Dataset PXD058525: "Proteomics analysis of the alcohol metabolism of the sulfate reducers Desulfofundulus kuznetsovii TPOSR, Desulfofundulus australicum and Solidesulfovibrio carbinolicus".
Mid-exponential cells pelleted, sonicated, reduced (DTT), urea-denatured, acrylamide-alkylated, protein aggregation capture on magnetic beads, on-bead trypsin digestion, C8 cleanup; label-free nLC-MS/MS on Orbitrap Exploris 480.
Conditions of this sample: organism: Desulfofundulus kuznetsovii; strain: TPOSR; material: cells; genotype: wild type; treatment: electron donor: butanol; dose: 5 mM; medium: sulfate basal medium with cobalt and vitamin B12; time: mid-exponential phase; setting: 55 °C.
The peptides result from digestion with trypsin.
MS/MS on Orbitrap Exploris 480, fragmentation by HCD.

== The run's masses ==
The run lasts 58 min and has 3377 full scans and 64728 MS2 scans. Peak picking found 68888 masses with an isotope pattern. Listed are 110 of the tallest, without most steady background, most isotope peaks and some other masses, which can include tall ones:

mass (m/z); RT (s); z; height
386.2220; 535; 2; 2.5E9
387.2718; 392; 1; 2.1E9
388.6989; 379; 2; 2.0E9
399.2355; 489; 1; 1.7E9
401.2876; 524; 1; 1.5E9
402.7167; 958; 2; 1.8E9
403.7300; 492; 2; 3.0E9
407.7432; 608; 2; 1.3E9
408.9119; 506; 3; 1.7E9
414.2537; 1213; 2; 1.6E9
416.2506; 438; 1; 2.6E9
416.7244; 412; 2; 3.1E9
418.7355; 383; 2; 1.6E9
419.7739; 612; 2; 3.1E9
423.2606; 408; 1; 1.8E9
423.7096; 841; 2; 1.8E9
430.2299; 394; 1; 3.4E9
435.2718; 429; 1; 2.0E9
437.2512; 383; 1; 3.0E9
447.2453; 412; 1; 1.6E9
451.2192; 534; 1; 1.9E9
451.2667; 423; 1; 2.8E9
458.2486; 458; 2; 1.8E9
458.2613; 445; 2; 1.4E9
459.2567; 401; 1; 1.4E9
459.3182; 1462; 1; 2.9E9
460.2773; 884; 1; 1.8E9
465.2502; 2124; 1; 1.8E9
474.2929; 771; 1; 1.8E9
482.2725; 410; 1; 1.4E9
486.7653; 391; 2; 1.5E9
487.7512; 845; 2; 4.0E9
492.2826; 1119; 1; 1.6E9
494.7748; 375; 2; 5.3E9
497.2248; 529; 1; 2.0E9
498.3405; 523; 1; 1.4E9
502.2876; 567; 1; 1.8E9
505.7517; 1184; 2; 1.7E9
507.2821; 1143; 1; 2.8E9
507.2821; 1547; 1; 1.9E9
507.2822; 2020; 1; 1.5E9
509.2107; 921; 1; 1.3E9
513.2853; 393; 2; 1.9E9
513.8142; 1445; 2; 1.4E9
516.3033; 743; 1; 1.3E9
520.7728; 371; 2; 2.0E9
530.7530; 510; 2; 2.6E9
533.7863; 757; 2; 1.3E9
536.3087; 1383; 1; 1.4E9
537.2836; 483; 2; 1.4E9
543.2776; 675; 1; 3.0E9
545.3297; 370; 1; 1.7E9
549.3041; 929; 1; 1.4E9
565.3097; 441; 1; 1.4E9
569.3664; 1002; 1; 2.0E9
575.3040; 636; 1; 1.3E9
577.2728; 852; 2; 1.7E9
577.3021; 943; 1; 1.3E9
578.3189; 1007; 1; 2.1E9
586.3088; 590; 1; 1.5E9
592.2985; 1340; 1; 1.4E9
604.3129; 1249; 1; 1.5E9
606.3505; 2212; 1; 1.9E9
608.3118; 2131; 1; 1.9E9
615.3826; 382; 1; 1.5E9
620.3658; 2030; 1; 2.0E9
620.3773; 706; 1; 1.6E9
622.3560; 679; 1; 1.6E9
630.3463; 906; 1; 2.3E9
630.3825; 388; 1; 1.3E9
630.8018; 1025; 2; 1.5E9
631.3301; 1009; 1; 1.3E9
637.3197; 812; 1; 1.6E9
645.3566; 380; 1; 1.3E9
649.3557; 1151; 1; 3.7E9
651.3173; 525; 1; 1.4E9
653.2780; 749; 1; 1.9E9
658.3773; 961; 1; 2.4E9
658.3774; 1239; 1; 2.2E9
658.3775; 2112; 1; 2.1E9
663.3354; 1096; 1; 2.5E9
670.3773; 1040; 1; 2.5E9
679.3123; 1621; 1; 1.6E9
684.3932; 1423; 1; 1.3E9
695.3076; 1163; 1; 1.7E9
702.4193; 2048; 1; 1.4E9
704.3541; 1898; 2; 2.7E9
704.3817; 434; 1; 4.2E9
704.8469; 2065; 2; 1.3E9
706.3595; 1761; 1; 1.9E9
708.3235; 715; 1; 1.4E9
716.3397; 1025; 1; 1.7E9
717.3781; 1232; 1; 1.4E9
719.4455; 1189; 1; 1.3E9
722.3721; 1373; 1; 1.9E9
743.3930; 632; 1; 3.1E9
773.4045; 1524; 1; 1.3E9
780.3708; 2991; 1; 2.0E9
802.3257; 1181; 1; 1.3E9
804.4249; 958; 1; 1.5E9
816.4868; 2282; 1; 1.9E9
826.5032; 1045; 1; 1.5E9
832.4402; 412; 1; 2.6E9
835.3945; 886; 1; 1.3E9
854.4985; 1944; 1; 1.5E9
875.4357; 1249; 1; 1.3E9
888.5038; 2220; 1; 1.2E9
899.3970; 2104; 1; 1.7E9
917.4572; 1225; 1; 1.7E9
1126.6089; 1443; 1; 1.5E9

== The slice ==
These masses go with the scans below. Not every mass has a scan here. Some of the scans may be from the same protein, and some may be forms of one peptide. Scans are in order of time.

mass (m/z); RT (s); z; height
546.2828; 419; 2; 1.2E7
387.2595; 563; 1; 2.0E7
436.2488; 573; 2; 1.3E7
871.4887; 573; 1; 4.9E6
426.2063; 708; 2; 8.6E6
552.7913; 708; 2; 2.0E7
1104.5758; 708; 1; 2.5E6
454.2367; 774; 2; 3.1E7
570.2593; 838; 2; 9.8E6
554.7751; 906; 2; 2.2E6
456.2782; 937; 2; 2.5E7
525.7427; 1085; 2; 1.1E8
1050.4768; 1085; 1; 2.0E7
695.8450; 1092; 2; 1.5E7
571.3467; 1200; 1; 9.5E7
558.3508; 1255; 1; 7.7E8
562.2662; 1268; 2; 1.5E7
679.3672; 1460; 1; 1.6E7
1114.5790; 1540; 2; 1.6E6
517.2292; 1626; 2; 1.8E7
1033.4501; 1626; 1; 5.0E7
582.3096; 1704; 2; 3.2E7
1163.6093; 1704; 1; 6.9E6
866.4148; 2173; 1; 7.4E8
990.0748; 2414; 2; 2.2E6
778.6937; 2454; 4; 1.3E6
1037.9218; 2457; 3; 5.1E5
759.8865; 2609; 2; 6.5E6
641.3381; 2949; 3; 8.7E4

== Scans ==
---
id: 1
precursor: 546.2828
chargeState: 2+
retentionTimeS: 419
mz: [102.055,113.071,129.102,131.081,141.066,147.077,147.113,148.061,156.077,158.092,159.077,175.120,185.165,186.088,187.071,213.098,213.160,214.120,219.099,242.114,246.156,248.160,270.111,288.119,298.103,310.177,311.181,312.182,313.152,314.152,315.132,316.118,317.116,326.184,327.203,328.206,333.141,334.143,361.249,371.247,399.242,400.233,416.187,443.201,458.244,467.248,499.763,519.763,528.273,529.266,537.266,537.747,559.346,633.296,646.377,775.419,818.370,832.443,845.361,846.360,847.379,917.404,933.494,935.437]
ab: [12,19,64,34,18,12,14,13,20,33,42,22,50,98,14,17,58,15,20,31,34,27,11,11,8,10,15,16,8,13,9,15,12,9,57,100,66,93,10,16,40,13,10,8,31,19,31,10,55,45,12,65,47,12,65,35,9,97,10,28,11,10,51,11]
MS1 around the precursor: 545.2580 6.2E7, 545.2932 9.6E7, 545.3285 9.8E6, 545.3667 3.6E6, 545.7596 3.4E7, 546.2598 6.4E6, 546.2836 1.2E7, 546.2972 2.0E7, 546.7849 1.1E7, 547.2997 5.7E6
Peptide: GTTGESPTLTK - 99%
Source protein: 4-hydroxy-tetrahydrodipicolinate synthase (dapA, A0A1M6B6J5, Desulfofundulus thermosubterraneus)
Assigned peaks:
102.055 E immonium
129.102 y1-H2O+
131.081 a2+
141.066 b2-H2O+
147.113 y1+
159.077 b2+
242.114 b3-H2O+
248.160 y2+
270.111 TGE-H2O internal
288.119 TGE internal
361.249 y3+
458.244 y9-H2O++
467.248 y9++
559.346 y5+
646.377 y6+
775.419 y7+
832.443 y8+
933.494 y9+

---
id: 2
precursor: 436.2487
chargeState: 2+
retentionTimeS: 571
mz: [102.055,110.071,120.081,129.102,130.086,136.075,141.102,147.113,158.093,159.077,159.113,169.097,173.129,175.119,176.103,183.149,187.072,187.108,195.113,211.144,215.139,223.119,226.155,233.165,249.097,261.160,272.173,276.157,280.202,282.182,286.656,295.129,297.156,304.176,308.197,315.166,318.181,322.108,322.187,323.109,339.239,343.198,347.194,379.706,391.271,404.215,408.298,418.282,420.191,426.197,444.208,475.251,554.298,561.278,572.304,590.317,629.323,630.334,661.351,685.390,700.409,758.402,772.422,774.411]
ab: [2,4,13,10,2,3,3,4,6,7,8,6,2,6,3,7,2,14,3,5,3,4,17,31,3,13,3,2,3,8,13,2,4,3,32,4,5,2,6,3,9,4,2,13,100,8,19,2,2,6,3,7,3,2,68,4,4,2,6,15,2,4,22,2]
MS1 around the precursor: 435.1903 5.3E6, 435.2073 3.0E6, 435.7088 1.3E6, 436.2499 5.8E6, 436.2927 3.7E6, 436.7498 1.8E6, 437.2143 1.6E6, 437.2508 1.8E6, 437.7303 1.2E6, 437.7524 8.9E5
Peptide: VSLPAGAEK - 99%
Source protein: DUF4350 domain-containing protein (SAMN02745219_00205, A0A1M6AN28, Desulfofundulus thermosubterraneus)
Assigned peaks:
102.055 E immonium
129.102 y1-H2O+
130.086 y1-NH3+
147.113 y1+
159.113 a2+
169.097 b2-H2O+
187.108 b2+
276.157 y2+
282.182 b3-H2O+
286.656 y6++
297.156 PAGA internal
343.198 y7++
347.194 y3+
404.215 y4+
426.197 PAGAE internal
475.251 y5+
554.298 y6-H2O+
572.304 y6+
685.390 y7+
772.422 y8+

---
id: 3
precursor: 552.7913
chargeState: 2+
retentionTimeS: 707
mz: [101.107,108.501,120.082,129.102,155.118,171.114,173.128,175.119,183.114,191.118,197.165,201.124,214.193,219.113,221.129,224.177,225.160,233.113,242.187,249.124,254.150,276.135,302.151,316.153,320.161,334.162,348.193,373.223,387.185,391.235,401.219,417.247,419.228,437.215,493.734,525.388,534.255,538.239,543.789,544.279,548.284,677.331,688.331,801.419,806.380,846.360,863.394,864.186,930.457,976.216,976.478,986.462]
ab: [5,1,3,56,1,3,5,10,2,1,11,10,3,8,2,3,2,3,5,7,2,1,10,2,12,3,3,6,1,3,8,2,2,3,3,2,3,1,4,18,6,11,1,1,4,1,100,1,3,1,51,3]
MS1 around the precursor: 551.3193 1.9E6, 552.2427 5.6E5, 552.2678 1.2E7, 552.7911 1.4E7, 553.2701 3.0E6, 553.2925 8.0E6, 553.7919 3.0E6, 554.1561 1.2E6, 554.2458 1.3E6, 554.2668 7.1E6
Peptide: KIGEEMLER - 99%
Source protein: Uncharacterized protein (SAMN02745219_02629, A0A1M6JJZ0, Desulfofundulus thermosubterraneus)
Assigned peaks:
101.107 a1+
171.114 IG internal
175.119 y1+
214.193 a2+
224.177 b2-H2O+
225.160 b2-NH3+
242.187 b2+
417.247 y3+
543.789 precursor-H2O++
544.279 precursor-NH3++
548.284 y4+
677.331 y5+
688.331 b6+
801.419 b7+
806.380 y6+
846.360 y7-NH3+
863.394 y7+
930.457 b8+
976.478 y8+

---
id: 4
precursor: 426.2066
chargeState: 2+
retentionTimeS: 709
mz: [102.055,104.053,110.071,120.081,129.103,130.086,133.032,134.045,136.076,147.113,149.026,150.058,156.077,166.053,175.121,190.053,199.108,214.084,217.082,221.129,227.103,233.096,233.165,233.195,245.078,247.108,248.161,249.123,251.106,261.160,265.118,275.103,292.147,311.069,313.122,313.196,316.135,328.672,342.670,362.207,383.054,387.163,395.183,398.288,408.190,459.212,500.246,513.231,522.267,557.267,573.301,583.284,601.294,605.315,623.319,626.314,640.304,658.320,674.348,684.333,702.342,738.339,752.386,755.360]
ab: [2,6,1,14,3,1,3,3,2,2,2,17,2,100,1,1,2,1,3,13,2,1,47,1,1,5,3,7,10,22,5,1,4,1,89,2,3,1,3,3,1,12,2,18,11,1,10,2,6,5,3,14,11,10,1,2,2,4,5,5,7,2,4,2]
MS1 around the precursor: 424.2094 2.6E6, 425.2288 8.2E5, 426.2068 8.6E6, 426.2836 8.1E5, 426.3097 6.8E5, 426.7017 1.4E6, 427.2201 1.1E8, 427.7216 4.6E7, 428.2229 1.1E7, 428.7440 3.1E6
Peptide: unknown

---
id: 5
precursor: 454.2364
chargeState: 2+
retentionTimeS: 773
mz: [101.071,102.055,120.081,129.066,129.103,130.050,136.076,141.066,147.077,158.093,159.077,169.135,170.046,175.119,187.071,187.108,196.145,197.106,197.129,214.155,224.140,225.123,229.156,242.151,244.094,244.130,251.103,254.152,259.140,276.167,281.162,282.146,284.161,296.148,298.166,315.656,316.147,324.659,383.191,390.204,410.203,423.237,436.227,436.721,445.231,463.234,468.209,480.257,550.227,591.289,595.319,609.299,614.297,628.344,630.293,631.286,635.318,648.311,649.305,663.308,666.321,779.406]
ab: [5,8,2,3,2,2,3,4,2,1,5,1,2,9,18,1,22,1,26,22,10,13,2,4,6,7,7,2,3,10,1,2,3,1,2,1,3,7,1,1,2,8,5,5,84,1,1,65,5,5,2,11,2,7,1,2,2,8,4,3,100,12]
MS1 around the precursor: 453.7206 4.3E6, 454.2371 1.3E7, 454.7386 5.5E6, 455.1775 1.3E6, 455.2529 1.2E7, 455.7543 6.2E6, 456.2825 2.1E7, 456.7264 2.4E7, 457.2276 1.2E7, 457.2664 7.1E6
Peptide: QLGEGFTR - 99%
Source protein: Cob(I)alamin adenosyltransferase (SAMN02745218_01552, A0A1M4Z9M3, Desulfofundulus australicus)
Assigned peaks:
101.071 a1+
102.055 E immonium
120.081 F immonium
158.093 y1-NH3+
159.077 GE-CO internal
175.119 y1+
187.071 GE internal
214.155 a2+
224.140 b2-H2O+
225.123 b2-NH3+
242.151 b2+
244.094 GEG internal
259.140 y2-NH3+
276.167 y2+
281.162 b3-H2O+
282.146 b3-NH3+
296.148 y5-H2O++
324.659 y6-H2O++
390.204 y7++
410.203 b4-H2O+
423.237 y3+
445.231 precursor-H2O++
463.234 y4-NH3+
468.209 b5-NH3+
480.257 y4+
591.289 y5-H2O+
609.299 y5+
614.297 b6-H2O+
648.311 y6-H2O+
666.321 y6+
779.406 y7+

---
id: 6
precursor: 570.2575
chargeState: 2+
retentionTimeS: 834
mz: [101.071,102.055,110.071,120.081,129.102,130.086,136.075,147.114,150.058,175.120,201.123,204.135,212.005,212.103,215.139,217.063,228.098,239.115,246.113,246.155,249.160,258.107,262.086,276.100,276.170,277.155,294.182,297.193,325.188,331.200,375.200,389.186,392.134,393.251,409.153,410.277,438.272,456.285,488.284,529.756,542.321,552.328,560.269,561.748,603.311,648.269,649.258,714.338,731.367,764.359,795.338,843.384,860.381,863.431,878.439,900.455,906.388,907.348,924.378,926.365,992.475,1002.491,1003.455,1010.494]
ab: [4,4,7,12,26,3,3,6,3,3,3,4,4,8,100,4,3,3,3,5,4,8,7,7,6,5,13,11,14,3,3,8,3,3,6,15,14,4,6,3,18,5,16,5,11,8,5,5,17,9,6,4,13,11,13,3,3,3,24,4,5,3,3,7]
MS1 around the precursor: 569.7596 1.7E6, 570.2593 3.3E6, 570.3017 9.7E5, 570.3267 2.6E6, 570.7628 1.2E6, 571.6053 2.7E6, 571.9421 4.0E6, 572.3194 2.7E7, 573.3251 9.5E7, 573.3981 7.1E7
Peptide: M[Oxidation]NFQDIEAR - 90%
Source protein: Uncharacterized protein (SAMN02745219_02629, A0A1M6JJZ0, Desulfofundulus thermosubterraneus)
Assigned peaks:
101.071 Q immonium
102.055 E immonium
120.081 F immonium
175.120 y1+
246.155 y2+
262.086 b2+
375.200 y3+
392.134 b3-NH3+
409.153 b3+
488.284 y4+
561.748 precursor-NH3++
603.311 y5+
714.338 y6-NH3+
731.367 y6+
878.439 y7+
992.475 y8+

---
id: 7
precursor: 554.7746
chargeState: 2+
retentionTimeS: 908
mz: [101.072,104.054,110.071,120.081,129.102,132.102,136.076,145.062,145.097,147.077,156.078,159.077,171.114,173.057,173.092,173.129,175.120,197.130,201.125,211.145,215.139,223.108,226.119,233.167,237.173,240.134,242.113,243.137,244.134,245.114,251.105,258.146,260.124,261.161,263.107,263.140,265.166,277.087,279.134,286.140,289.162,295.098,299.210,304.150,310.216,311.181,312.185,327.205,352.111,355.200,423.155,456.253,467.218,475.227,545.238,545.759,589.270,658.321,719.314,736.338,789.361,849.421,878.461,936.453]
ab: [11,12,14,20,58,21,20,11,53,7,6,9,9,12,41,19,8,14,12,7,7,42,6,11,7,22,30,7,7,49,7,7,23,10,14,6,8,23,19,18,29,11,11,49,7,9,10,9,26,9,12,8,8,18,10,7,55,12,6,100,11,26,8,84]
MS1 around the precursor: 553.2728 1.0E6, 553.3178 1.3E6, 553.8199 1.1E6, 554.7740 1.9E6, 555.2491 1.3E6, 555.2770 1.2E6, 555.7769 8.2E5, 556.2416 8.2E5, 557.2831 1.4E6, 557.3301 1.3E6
Peptide: TASLFNADNR - 99%
Source protein: Uncharacterized protein, contains ferredoxin domain (SAMN02745218_02199, A0A1M5BHA6, Desulfofundulus australicus)
Assigned peaks:
120.081 F immonium
145.097 a2+
159.077 AS internal
173.092 b2+
173.129 SL-CO internal
175.120 y1+
201.125 SL internal
233.167 LF-CO internal
242.113 b3-H2O+
260.124 b3+
261.161 LF internal
289.162 y2+
355.200 b4-H2O+
475.227 y4+
589.270 y5+
719.314 y6-NH3+
736.338 y6+
849.421 y7+
936.453 y8+

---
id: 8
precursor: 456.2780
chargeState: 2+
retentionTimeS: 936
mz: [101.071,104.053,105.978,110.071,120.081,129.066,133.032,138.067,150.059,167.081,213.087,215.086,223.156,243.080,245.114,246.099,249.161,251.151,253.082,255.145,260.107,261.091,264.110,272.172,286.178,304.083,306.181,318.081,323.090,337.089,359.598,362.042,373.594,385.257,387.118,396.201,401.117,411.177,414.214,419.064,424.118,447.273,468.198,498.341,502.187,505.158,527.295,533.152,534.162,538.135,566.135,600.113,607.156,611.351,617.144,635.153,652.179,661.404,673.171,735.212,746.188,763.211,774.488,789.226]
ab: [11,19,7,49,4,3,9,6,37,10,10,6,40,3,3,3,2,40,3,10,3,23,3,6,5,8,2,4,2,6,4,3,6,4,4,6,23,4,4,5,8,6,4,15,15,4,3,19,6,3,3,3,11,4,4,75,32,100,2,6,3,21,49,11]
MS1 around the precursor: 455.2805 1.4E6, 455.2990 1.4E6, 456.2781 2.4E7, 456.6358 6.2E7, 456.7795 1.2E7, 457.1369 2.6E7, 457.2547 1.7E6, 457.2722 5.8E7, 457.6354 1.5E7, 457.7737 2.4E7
Peptide: HLYIIPR - 98%
Source protein: Uncharacterized protein (SAMN02745219_02172, A0A1M6I0Q8, Desulfofundulus thermosubterraneus)
Assigned peaks:
110.071 H immonium
223.156 a2+
251.151 b2+
255.145 y2-NH3+
272.172 y2+
385.257 y3+
396.201 b3-H2O+
414.214 b3+
447.273 precursor-H2O++
498.341 y4+
527.295 b4+
661.404 y5+
774.488 y6+

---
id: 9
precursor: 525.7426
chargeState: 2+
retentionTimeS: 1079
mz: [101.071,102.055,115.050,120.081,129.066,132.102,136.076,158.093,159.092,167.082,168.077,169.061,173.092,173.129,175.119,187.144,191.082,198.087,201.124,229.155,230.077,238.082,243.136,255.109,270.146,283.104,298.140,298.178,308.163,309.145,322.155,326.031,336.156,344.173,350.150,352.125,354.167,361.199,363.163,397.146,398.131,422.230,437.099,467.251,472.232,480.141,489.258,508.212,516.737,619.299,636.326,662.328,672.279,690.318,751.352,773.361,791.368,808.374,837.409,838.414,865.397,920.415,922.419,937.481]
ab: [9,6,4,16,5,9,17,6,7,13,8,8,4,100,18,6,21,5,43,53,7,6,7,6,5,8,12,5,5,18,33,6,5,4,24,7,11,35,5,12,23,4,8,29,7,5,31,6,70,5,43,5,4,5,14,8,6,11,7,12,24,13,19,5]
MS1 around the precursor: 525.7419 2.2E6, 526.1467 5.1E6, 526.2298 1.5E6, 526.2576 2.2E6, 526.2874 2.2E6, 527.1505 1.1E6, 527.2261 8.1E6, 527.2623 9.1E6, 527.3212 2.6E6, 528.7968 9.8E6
Peptide: QGGGDFQWR - 99%
Source protein: Uncharacterized protein (SAMN02745219_02172, A0A1M6I0Q8, Desulfofundulus thermosubterraneus)
Assigned peaks:
101.071 a1+
115.050 GG internal
120.081 F immonium
158.093 a2+
159.092 W immonium
168.077 b2-H2O+
169.061 b2-NH3+
175.119 y1+
230.077 GGD internal
283.104 b4-NH3+
344.173 y2-NH3+
361.199 y2+
397.146 b5-H2O+
398.131 b5-NH3+
472.232 y3-NH3+
489.258 y3+
516.737 precursor-H2O++
619.299 y4-NH3+
636.326 y4+
672.279 b7-H2O+
751.352 y5+
808.374 y6+
865.397 y7+
922.419 y8+

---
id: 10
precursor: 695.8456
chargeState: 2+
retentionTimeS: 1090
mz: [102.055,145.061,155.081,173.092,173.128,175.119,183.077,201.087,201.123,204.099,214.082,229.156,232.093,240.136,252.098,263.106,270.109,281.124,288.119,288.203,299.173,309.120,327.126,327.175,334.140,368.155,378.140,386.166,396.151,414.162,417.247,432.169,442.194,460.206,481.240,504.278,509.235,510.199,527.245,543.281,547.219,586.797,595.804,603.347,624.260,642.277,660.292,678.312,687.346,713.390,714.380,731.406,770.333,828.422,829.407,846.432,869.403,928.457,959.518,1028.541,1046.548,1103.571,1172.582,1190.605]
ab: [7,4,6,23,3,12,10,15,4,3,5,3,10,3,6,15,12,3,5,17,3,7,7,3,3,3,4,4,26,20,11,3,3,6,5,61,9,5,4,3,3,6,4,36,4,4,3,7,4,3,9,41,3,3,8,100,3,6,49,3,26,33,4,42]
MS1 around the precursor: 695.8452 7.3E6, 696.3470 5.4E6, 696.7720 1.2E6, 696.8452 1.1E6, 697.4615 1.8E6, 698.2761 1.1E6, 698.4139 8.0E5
Peptide: EASGSLDQVSELR - 99%
Source protein: 4-hydroxy-tetrahydrodipicolinate synthase (dapA, A0A1M6B6J5, Desulfofundulus thermosubterraneus)
Assigned peaks:
102.055 a1+
145.061 SG internal
173.092 a2+
173.128 SL-CO internal
175.119 y1+
183.077 b2-H2O+
201.087 b2+
201.123 SL internal
214.082 SGS-H2O internal
232.093 SGS internal
270.109 b3-H2O+
288.119 b3+
288.203 y2+
414.162 b5-H2O+
417.247 y3+
432.169 b5+
504.278 y4+
527.245 b6-H2O+
543.281 y10-H2O++
586.797 y11-H2O++
595.804 y11++
603.347 y5+
642.277 b7-H2O+
713.390 y6-H2O+
714.380 y6-NH3+
731.406 y6+
770.333 b8-H2O+
828.422 y7-H2O+
829.407 y7-NH3+
846.432 y7+
869.403 b9-H2O+
959.518 y8+
1028.541 y9-H2O+
1046.548 y9+
1103.571 y10+
1172.582 y11-H2O+
1190.605 y11+

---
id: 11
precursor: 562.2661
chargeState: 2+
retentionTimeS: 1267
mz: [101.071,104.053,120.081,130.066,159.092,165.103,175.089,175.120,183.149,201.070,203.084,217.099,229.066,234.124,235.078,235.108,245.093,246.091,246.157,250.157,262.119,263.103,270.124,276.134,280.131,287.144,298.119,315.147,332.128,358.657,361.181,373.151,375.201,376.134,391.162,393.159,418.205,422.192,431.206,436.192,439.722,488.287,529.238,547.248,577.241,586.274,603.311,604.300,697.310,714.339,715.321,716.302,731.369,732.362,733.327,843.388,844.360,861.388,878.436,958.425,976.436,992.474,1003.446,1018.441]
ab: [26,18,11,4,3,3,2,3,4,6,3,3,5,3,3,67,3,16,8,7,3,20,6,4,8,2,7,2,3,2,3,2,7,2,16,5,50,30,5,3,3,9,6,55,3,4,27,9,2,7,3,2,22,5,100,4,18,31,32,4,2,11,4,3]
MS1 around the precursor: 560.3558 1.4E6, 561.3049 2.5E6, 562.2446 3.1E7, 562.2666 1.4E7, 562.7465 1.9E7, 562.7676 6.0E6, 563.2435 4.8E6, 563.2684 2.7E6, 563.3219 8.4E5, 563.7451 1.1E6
Against scan 6, the neutral mass is about 15.98 Da lighter. Recurring here: that scan's y1+, y2+, y3+, y4+, y5+, y6+, y7+ and y8+.
Peptide: MNFQDIEAR - 99%
Source protein: Uncharacterized protein (SAMN02745219_02629, A0A1M6JJZ0, Desulfofundulus thermosubterraneus)
Assigned peaks:
101.071 Q immonium
104.053 M immonium
120.081 F immonium
175.120 y1+
229.066 b2-NH3+
246.091 b2+
246.157 y2+
375.201 y3+
376.134 b3-NH3+
391.162 FQD internal
393.159 b3+
431.206 y7-NH3++
439.722 y7++
488.287 y4+
603.311 y5+
714.339 y6-NH3+
731.369 y6+
878.436 y7+
992.474 y8+

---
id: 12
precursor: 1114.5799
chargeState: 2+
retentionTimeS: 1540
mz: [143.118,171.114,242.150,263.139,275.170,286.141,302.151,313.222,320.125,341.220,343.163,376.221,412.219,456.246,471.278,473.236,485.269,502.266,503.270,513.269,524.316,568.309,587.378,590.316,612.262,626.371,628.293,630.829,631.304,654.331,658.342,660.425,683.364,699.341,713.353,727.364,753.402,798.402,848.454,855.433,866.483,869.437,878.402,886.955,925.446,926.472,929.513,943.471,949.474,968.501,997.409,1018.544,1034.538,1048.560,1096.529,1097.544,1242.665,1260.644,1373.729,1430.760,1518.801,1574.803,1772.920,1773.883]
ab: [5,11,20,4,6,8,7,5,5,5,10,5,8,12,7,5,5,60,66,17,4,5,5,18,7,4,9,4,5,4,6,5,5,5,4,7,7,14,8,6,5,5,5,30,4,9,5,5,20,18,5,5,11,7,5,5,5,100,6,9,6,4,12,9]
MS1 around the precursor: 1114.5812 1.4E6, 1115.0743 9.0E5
Peptide: AVAVDPTGSGIPDVTSGTNLTAGK - 99%
Source protein: Uncharacterized protein (SAMN02745219_02172, A0A1M6I0Q8, Desulfofundulus thermosubterraneus)
Assigned peaks:
143.118 a2+
171.114 b2+
242.150 b3+
275.170 y3+
286.141 AVD internal
313.222 a4+
341.220 b4+
343.163 PTGS internal
376.221 y4+
456.246 b5+
513.269 PTGSGI internal
630.829 y13++
798.402 b9+
848.454 y9+
855.433 b10+
886.955 y19++
968.501 b11+
1048.560 y11+
1260.644 y13+
1373.729 y14+
1430.760 y15+
1574.803 y17+
1772.920 y19+

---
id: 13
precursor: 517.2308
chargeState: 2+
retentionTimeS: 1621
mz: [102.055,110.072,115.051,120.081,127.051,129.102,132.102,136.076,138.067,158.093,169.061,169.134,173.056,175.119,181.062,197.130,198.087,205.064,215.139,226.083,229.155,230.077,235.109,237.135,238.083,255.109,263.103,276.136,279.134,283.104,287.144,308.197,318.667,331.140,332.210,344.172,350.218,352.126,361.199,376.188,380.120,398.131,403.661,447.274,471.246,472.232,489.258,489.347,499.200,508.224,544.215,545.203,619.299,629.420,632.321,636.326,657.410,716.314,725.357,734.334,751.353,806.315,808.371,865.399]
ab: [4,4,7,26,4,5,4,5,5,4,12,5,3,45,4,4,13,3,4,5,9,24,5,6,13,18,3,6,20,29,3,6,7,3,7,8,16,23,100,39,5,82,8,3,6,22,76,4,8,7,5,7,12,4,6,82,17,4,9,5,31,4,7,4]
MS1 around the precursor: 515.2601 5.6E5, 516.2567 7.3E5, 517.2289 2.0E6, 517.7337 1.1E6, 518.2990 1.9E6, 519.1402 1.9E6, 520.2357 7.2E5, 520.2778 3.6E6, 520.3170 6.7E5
Compared with scan 9, this peptide measures about 17.02 Da lighter. Recurring here: that scan's y1+, y2+, y3+, y4+, y5+, y6+ and y7+.
Peptide: [Gln->pyro-Glu]-QGGGDFQWR - 99%
Source protein: Uncharacterized protein (SAMN02745219_02172, A0A1M6I0Q8, Desulfofundulus thermosubterraneus)
Assigned peaks:
115.051 GG internal
120.081 F immonium
158.093 y1-NH3+
169.061 b2+
173.056 GD internal
175.119 y1+
198.087 a3+
226.083 b3+
230.077 GGD internal
235.109 DF-CO internal
255.109 a4+
263.103 DF internal
276.136 FQ internal
283.104 b4+
318.667 y4++
344.172 y2-NH3+
361.199 y2+
380.120 b5-H2O+
398.131 b5+
471.246 y3-H2O+
472.232 y3-NH3+
489.258 y3+
508.224 precursor-H2O++
545.203 b6+
619.299 y4-NH3+
636.326 y4+
751.353 y5+
808.371 y6+
865.399 y7+

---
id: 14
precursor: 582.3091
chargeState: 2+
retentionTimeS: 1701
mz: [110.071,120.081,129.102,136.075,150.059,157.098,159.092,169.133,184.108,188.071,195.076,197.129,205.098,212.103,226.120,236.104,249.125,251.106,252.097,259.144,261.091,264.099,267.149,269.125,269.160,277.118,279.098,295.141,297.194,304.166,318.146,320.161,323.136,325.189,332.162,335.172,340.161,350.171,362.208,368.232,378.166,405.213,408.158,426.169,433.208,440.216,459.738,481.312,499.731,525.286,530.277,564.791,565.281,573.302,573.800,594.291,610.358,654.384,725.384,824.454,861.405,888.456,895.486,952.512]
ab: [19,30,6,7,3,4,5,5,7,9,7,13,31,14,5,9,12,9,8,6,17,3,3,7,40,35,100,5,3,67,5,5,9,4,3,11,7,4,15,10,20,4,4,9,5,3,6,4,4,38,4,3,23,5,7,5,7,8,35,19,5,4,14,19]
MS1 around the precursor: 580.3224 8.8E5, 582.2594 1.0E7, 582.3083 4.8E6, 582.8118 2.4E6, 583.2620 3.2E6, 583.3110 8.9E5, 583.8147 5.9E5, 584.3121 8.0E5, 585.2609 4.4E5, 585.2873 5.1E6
Peptide: NPGAVDEIVHL - 99%
Source protein: Uncharacterized protein (SAMN02745219_02629, A0A1M6JJZ0, Desulfofundulus thermosubterraneus)
Assigned peaks:
110.071 H immonium
184.108 a2+
195.076 b2-NH3+
212.103 b2+
226.120 PGA internal
252.097 b3-NH3+
269.125 b3+
269.160 y2+
323.136 b4-NH3+
325.189 PGAV internal
340.161 b4+
368.232 y3+
440.216 PGAVD internal
481.312 y4+
525.286 y10++
573.302 precursor-H2O++
573.800 precursor-NH3++
610.358 y5+
725.384 y6+
824.454 y7+
895.486 y8+
952.512 y9+

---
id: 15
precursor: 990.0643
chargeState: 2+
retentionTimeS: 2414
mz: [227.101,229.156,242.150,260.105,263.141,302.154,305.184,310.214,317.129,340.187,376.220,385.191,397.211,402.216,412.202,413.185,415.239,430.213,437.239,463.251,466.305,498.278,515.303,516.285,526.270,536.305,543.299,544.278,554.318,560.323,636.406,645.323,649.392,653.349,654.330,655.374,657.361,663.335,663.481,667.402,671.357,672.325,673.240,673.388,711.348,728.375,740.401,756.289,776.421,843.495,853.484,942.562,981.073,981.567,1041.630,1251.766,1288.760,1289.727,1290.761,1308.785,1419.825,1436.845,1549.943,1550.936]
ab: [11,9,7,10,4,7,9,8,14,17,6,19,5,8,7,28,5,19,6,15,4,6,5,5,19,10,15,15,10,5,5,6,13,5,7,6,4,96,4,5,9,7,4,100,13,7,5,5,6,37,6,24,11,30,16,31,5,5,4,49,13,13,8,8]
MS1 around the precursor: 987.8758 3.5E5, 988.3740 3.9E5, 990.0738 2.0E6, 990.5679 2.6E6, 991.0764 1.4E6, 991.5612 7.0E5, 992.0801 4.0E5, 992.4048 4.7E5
Peptide: QMGLLQGPIVVGIPISATGK - 90%
Source protein: Uncharacterized protein, contains ferredoxin domain (SAMN02745218_02199, A0A1M5BHA6, Desulfofundulus australicus)
Assigned peaks:
242.150 LQ internal
260.105 b2+
302.154 MGL internal
305.184 y3+
310.214 PIV internal
317.129 b3+
376.220 y4+
402.216 a4+
412.202 b4-H2O+
413.185 b4-NH3+
415.239 MGLL internal
430.213 b4+
463.251 y5+
466.305 PIVVG internal
515.303 a5+
526.270 b5-NH3+
543.299 b5+
653.349 b6-H2O+
654.330 b6-NH3+
655.374 y7-H2O+
671.357 b6+
673.388 y7+
711.348 b7-NH3+
728.375 b7+
843.495 y9+
942.562 y10+
981.073 precursor-H2O++
981.567 precursor-NH3++
1041.630 y11+
1251.766 y13+
1288.760 b13-H2O+
1289.727 b13-NH3+
1308.785 y14+
1419.825 y15-NH3+
1436.845 y15+
1549.943 y16+
1550.936 y16+ M+1

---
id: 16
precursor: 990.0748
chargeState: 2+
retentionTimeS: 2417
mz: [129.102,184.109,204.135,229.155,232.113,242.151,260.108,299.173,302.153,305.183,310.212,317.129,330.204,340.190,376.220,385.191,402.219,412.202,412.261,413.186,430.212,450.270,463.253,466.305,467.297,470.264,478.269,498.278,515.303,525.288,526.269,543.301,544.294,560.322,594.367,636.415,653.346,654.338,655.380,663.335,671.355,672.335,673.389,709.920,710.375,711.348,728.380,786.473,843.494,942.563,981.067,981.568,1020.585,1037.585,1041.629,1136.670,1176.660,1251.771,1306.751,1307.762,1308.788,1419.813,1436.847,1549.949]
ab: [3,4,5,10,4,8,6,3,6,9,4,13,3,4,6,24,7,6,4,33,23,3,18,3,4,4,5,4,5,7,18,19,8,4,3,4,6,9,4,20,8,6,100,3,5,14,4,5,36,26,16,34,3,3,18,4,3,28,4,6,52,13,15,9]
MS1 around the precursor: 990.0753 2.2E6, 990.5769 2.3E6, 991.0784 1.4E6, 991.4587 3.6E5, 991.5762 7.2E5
The same precursor as scan 15 and at about the same time. The peaks in common include scan 15's y7+, y9+, y10+, y11+, y13+, y14+, y15+ and y16+.
Peptide: QMGLLQGPIVVGIPISATGK - 99%
Source protein: Uncharacterized protein, contains ferredoxin domain (SAMN02745218_02199, A0A1M5BHA6, Desulfofundulus australicus)
Assigned peaks:
129.102 y1-H2O+
204.135 y2+
232.113 a2+
242.151 LQ internal
260.108 b2+
299.173 LQG internal
302.153 MGL internal
305.183 y3+
310.212 PIV internal
317.129 b3+
376.220 y4+
402.219 a4+
412.202 b4-H2O+
413.186 b4-NH3+
430.212 b4+
463.253 y5+
466.305 PIVVG internal
470.264 PISAT internal
515.303 a5+
525.288 b5-H2O+
526.269 b5-NH3+
543.301 b5+
653.346 b6-H2O+
654.338 b6-NH3+
655.380 y7-H2O+
671.355 b6+
673.389 y7+
709.920 y15-H2O++
710.375 b7-H2O+
711.348 b7-NH3+
728.380 b7+
786.473 y8+
843.494 y9+
942.563 y10+
981.067 precursor-H2O++
981.568 precursor-NH3++
1037.585 b10+
1041.629 y11+
1176.660 b12-NH3+
1251.771 y13+
1306.751 b13+
1307.762 b13+ M+1
1308.788 y14+
1419.813 y15-NH3+
1436.847 y15+
1549.949 y16+

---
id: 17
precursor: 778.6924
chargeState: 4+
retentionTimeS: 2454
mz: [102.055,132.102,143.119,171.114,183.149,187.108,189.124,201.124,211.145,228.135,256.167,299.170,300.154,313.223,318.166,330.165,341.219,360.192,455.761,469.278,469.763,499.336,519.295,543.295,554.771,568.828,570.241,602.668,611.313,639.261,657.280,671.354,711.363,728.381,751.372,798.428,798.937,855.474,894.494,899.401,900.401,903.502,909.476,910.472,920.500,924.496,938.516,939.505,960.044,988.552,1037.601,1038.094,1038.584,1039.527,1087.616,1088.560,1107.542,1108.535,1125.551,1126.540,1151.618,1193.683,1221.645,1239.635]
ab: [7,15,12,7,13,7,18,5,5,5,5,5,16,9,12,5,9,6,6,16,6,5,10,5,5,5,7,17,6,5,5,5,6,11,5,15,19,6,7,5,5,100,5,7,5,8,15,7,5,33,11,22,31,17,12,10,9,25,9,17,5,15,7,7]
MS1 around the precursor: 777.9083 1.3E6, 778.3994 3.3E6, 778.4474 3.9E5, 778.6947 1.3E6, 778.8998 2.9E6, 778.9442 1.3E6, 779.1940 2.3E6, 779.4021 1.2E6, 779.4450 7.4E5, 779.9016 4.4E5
Relative to scan 16, this peptide measures about 1132.61 Da heavier. The peaks in common include scan 16's b5+, b6+, b7+ and b10+.
Peptide: QMGLLQGPIVVGIPISATGKNIYFDRPVK - 90%
Source protein: Uncharacterized protein, contains ferredoxin domain (SAMN02745218_02199, A0A1M5BHA6, Desulfofundulus australicus)
Assigned peaks:
143.119 GL-CO internal
171.114 GL internal
183.149 PI-CO internal
201.124 IS internal
211.145 PI internal
228.135 NI internal
256.167 VVG internal
299.170 y5-NH3++
499.336 y4+
519.295 y8++
543.295 b5+
602.668 y16+++
671.354 b6+
711.363 b7-NH3+
728.381 b7+
798.428 y14++
798.937 y14++ M+1
894.494 y16-H2O++
903.502 y16++
920.500 b9-H2O+
924.496 y7+
938.516 b9+
960.044 y17++
988.552 y18++
1037.601 b10+
1038.094 b21++
1087.616 y20++
1151.618 y9+
1193.683 b12+

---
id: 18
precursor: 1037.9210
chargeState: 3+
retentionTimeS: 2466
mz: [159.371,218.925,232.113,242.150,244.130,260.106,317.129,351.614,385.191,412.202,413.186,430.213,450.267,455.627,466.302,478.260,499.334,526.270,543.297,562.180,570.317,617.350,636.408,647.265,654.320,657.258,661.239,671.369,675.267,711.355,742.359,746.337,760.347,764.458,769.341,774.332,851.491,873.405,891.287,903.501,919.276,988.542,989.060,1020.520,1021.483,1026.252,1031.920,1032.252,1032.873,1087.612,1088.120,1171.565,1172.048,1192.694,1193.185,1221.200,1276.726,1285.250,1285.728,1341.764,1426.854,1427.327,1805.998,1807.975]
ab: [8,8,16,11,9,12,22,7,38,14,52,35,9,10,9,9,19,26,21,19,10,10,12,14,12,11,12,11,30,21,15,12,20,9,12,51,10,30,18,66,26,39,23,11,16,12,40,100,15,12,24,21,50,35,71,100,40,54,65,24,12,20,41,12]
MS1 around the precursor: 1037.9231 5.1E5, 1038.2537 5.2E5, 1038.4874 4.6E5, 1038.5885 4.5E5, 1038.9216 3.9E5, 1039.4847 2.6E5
The same neutral mass as scan 17, in a different charge state and at about the same time. Recurring here: scan 17's b5+, y4+, y16++, y18++ and y20++.
Peptide: QMGLLQGPIVVGIPISATGKNIYFDRPVK - 90%
Source protein: Uncharacterized protein, contains ferredoxin domain (SAMN02745218_02199, A0A1M5BHA6, Desulfofundulus australicus)
Assigned peaks:
232.113 a2+
242.150 LQ internal
260.106 b2+
317.129 b3+
412.202 b4-H2O+
413.186 b4-NH3+
430.213 b4+
466.302 PIVVG internal
499.334 y4+
526.270 b5-NH3+
543.297 b5+
654.320 b6-NH3+
711.355 b7-NH3+
903.501 y16++
988.542 y18++
1031.920 precursor-H2O+++
1032.252 precursor-NH3+++
1087.612 y20++
1088.120 y20++ M+1
1192.694 y22++
1193.185 y22++ M+1
1221.200 y23++
1276.726 y24-NH3++
1285.250 y24++
1341.764 y25++
1805.998 y16+

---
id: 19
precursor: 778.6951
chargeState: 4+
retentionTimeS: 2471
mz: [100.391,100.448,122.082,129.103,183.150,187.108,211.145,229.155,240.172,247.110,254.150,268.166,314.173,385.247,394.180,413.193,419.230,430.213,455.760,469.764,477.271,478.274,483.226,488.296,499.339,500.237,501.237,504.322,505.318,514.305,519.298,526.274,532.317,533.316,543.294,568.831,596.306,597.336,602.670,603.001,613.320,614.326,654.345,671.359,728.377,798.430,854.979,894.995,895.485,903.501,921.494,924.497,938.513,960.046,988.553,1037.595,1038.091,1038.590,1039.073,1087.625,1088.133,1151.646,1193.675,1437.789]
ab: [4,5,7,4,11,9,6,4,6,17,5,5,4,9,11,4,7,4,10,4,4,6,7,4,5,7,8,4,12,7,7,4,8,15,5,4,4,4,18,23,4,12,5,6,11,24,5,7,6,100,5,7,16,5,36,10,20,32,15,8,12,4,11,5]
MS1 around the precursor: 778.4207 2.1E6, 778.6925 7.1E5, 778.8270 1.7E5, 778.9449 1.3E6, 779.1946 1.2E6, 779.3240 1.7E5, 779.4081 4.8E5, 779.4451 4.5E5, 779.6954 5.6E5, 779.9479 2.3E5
Same neutral mass as scan 18, in a different charge state and at about the same time. Shared peaks include that scan's b4+, b5+, y4+, y16++, y18++ and y20++.
Peptide: QMGLLQGPIVVGIPISATGKNIYFDRPVK - 99%
Source protein: Uncharacterized protein, contains ferredoxin domain (SAMN02745218_02199, A0A1M5BHA6, Desulfofundulus australicus)
Assigned peaks:
129.103 y1-H2O+
183.150 PI-CO internal
211.145 PI internal
229.155 y2-NH3+
268.166 GPI internal
430.213 b4+
499.339 y4+
519.298 y8++
526.274 b5-NH3+
543.294 b5+
597.336 y5-NH3+
602.670 y16+++
603.001 y16+++ M+1
671.359 b6+
728.377 b7+
798.430 y14++
854.979 y15++
894.995 y16-NH3++
903.501 y16++
921.494 b9-NH3+
924.497 y7+
938.513 b9+
960.046 y17++
988.553 y18++
1037.595 b10+
1038.091 b21++
1038.590 b21++ M+1
1087.625 y20++
1088.133 y20++ M+1
1193.675 b12+
1437.789 y12+

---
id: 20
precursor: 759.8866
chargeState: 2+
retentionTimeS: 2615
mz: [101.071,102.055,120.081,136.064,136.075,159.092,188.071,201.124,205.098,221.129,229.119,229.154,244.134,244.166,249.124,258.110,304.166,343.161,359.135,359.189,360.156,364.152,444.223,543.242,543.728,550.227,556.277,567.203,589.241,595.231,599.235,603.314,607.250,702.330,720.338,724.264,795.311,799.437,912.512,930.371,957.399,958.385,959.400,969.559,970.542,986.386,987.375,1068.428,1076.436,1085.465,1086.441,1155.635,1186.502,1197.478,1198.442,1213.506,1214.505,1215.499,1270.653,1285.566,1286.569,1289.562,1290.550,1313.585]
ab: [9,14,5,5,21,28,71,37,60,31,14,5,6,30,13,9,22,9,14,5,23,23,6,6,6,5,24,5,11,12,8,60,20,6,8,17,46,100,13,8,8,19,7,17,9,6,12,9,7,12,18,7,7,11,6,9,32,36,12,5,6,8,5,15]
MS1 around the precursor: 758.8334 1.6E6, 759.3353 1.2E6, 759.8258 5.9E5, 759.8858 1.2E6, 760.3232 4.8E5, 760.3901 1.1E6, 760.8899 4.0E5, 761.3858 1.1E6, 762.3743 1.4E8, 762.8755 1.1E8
Peptide: TFDWGIPVPFDPK - 99%
Source protein: Methionine--tRNA ligase (metG, A0A1M6HVC8, Desulfofundulus thermosubterraneus)
Assigned peaks:
120.081 F immonium
159.092 W immonium
221.129 a2+
244.166 y2+
249.124 b2+
359.135 DWG internal
359.189 y3+
360.156 PFD internal
364.152 b3+
550.227 b4+
556.277 PVPFD internal
589.241 b5-H2O+
603.314 y5+
607.250 b5+
702.330 b6-H2O+
720.338 b6+
799.437 y7+
912.512 y8+
969.559 y9+
1155.635 y10+
1270.653 y11+

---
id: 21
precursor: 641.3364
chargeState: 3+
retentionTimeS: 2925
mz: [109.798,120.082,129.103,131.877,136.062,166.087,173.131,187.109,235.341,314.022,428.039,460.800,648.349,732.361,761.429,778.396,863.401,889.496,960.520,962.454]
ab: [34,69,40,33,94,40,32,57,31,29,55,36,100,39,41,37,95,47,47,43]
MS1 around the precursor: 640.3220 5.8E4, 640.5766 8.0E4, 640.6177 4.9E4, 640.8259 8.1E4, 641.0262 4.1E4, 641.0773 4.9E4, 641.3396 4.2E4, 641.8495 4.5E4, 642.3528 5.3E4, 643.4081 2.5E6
Peptide: MREAMLMVAQLM[Oxidation]ALAAR - 90%
Source protein: Uncharacterized protein, contains ferredoxin domain (SAMN02745218_02199, A0A1M5BHA6, Desulfofundulus australicus)
Assigned peaks:
136.062 b2-NH3++
648.349 y6+
732.361 b6+
761.429 y7+
863.401 b7+
889.496 y8+
960.520 y9+
962.454 b8+

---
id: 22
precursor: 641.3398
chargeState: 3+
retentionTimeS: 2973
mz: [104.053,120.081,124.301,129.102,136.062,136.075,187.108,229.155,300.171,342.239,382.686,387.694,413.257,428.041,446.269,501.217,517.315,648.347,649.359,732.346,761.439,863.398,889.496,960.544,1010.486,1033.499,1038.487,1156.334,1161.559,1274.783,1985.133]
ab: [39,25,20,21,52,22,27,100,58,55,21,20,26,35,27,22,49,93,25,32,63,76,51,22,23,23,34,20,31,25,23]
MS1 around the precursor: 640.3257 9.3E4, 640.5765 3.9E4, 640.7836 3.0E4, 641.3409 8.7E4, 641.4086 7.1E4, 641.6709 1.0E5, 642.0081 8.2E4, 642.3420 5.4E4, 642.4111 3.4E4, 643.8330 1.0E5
Same precursor as scan 21. Recurring here: scan 21's b6+, b7+, y6+, y7+ and y8+.
Peptide: MREAMLMVAQLM[Oxidation]ALAAR - 90%
Source protein: Uncharacterized protein, contains ferredoxin domain (SAMN02745218_02199, A0A1M5BHA6, Desulfofundulus australicus)
Assigned peaks:
104.053 M immonium
300.171 y3-NH3+
413.257 y4-NH3+
648.347 y6+
732.346 b6+
761.439 y7+
863.398 b7+
889.496 y8+
960.544 y9+
1033.499 b9+
1161.559 b10+

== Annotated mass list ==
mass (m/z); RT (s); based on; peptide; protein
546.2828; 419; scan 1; GTTGESPTLTK; dapA
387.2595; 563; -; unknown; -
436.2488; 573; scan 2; VSLPAGAEK; DUF4350 domain-containing protein (A0A1M6AN28)
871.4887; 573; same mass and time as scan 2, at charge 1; VSLPAGAEK; DUF4350 domain-containing protein (A0A1M6AN28)
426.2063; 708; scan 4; unknown; -
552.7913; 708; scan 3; KIGEEMLER; Uncharacterized protein (A0A1M6JJZ0)
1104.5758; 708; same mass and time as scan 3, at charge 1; KIGEEMLER; Uncharacterized protein (A0A1M6JJZ0)
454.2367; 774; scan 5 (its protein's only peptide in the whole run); QLGEGFTR; Cob(I)alamin adenosyltransferase (A0A1M4Z9M3) (rests on one peptide)
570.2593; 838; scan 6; M[Oxidation]NFQDIEAR; Uncharacterized protein (A0A1M6JJZ0)
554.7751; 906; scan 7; TASLFNADNR; Uncharacterized protein, contains ferredoxin domain (A0A1M5BHA6)
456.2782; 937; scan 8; HLYIIPR; Uncharacterized protein (A0A1M6I0Q8)
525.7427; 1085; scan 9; QGGGDFQWR; Uncharacterized protein (A0A1M6I0Q8)
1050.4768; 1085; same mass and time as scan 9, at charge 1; QGGGDFQWR; Uncharacterized protein (A0A1M6I0Q8)
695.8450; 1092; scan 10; EASGSLDQVSELR; dapA
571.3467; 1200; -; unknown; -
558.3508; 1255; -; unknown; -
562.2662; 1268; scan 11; MNFQDIEAR; Uncharacterized protein (A0A1M6JJZ0)
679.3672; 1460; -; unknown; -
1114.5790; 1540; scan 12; AVAVDPTGSGIPDVTSGTNLTAGK; Uncharacterized protein (A0A1M6I0Q8)
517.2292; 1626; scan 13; [Gln->pyro-Glu]-QGGGDFQWR; Uncharacterized protein (A0A1M6I0Q8)
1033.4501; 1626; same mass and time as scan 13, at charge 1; [Gln->pyro-Glu]-QGGGDFQWR; Uncharacterized protein (A0A1M6I0Q8)
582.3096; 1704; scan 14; NPGAVDEIVHL; Uncharacterized protein (A0A1M6JJZ0)
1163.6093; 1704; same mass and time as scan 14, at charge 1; NPGAVDEIVHL; Uncharacterized protein (A0A1M6JJZ0)
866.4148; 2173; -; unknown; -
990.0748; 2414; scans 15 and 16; QMGLLQGPIVVGIPISATGK; Uncharacterized protein, contains ferredoxin domain (A0A1M5BHA6)
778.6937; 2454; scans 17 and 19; QMGLLQGPIVVGIPISATGKNIYFDRPVK; Uncharacterized protein, contains ferredoxin domain (A0A1M5BHA6)
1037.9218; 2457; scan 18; QMGLLQGPIVVGIPISATGKNIYFDRPVK; Uncharacterized protein, contains ferredoxin domain (A0A1M5BHA6)
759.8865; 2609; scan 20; TFDWGIPVPFDPK; metG
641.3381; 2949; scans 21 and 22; MREAMLMVAQLM[Oxidation]ALAAR; Uncharacterized protein, contains ferredoxin domain (A0A1M5BHA6)

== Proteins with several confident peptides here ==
- Scans 1 and 10: 2 peptides of 4-hydroxy-tetrahydrodipicolinate synthase (dapA, A0A1M6B6J5, Desulfofundulus thermosubterraneus). These scans cover residues 46-56 and 165-177 of its 294 residues.
- Scans 3, 6, 11 and 14: 3 peptides of Uncharacterized protein (SAMN02745219_02629, A0A1M6JJZ0, Desulfofundulus thermosubterraneus). These scans cover residues 51-59, 100-110 and 345-353 of its 371 residues.
- Scans 7, 15, 16, 17, 18, 19, 21 and 22: 4 peptides of Uncharacterized protein, contains ferredoxin domain (SAMN02745218_02199, A0A1M5BHA6, Desulfofundulus australicus). These scans cover residues 3-19, 128-137 and 148-176 of its 177 residues.
- Scans 8, 9, 12 and 13: 3 peptides of Uncharacterized protein (SAMN02745219_02172, A0A1M6I0Q8, Desulfofundulus thermosubterraneus). These scans cover residues 64-72, 97-120 and 126-132 of its 154 residues.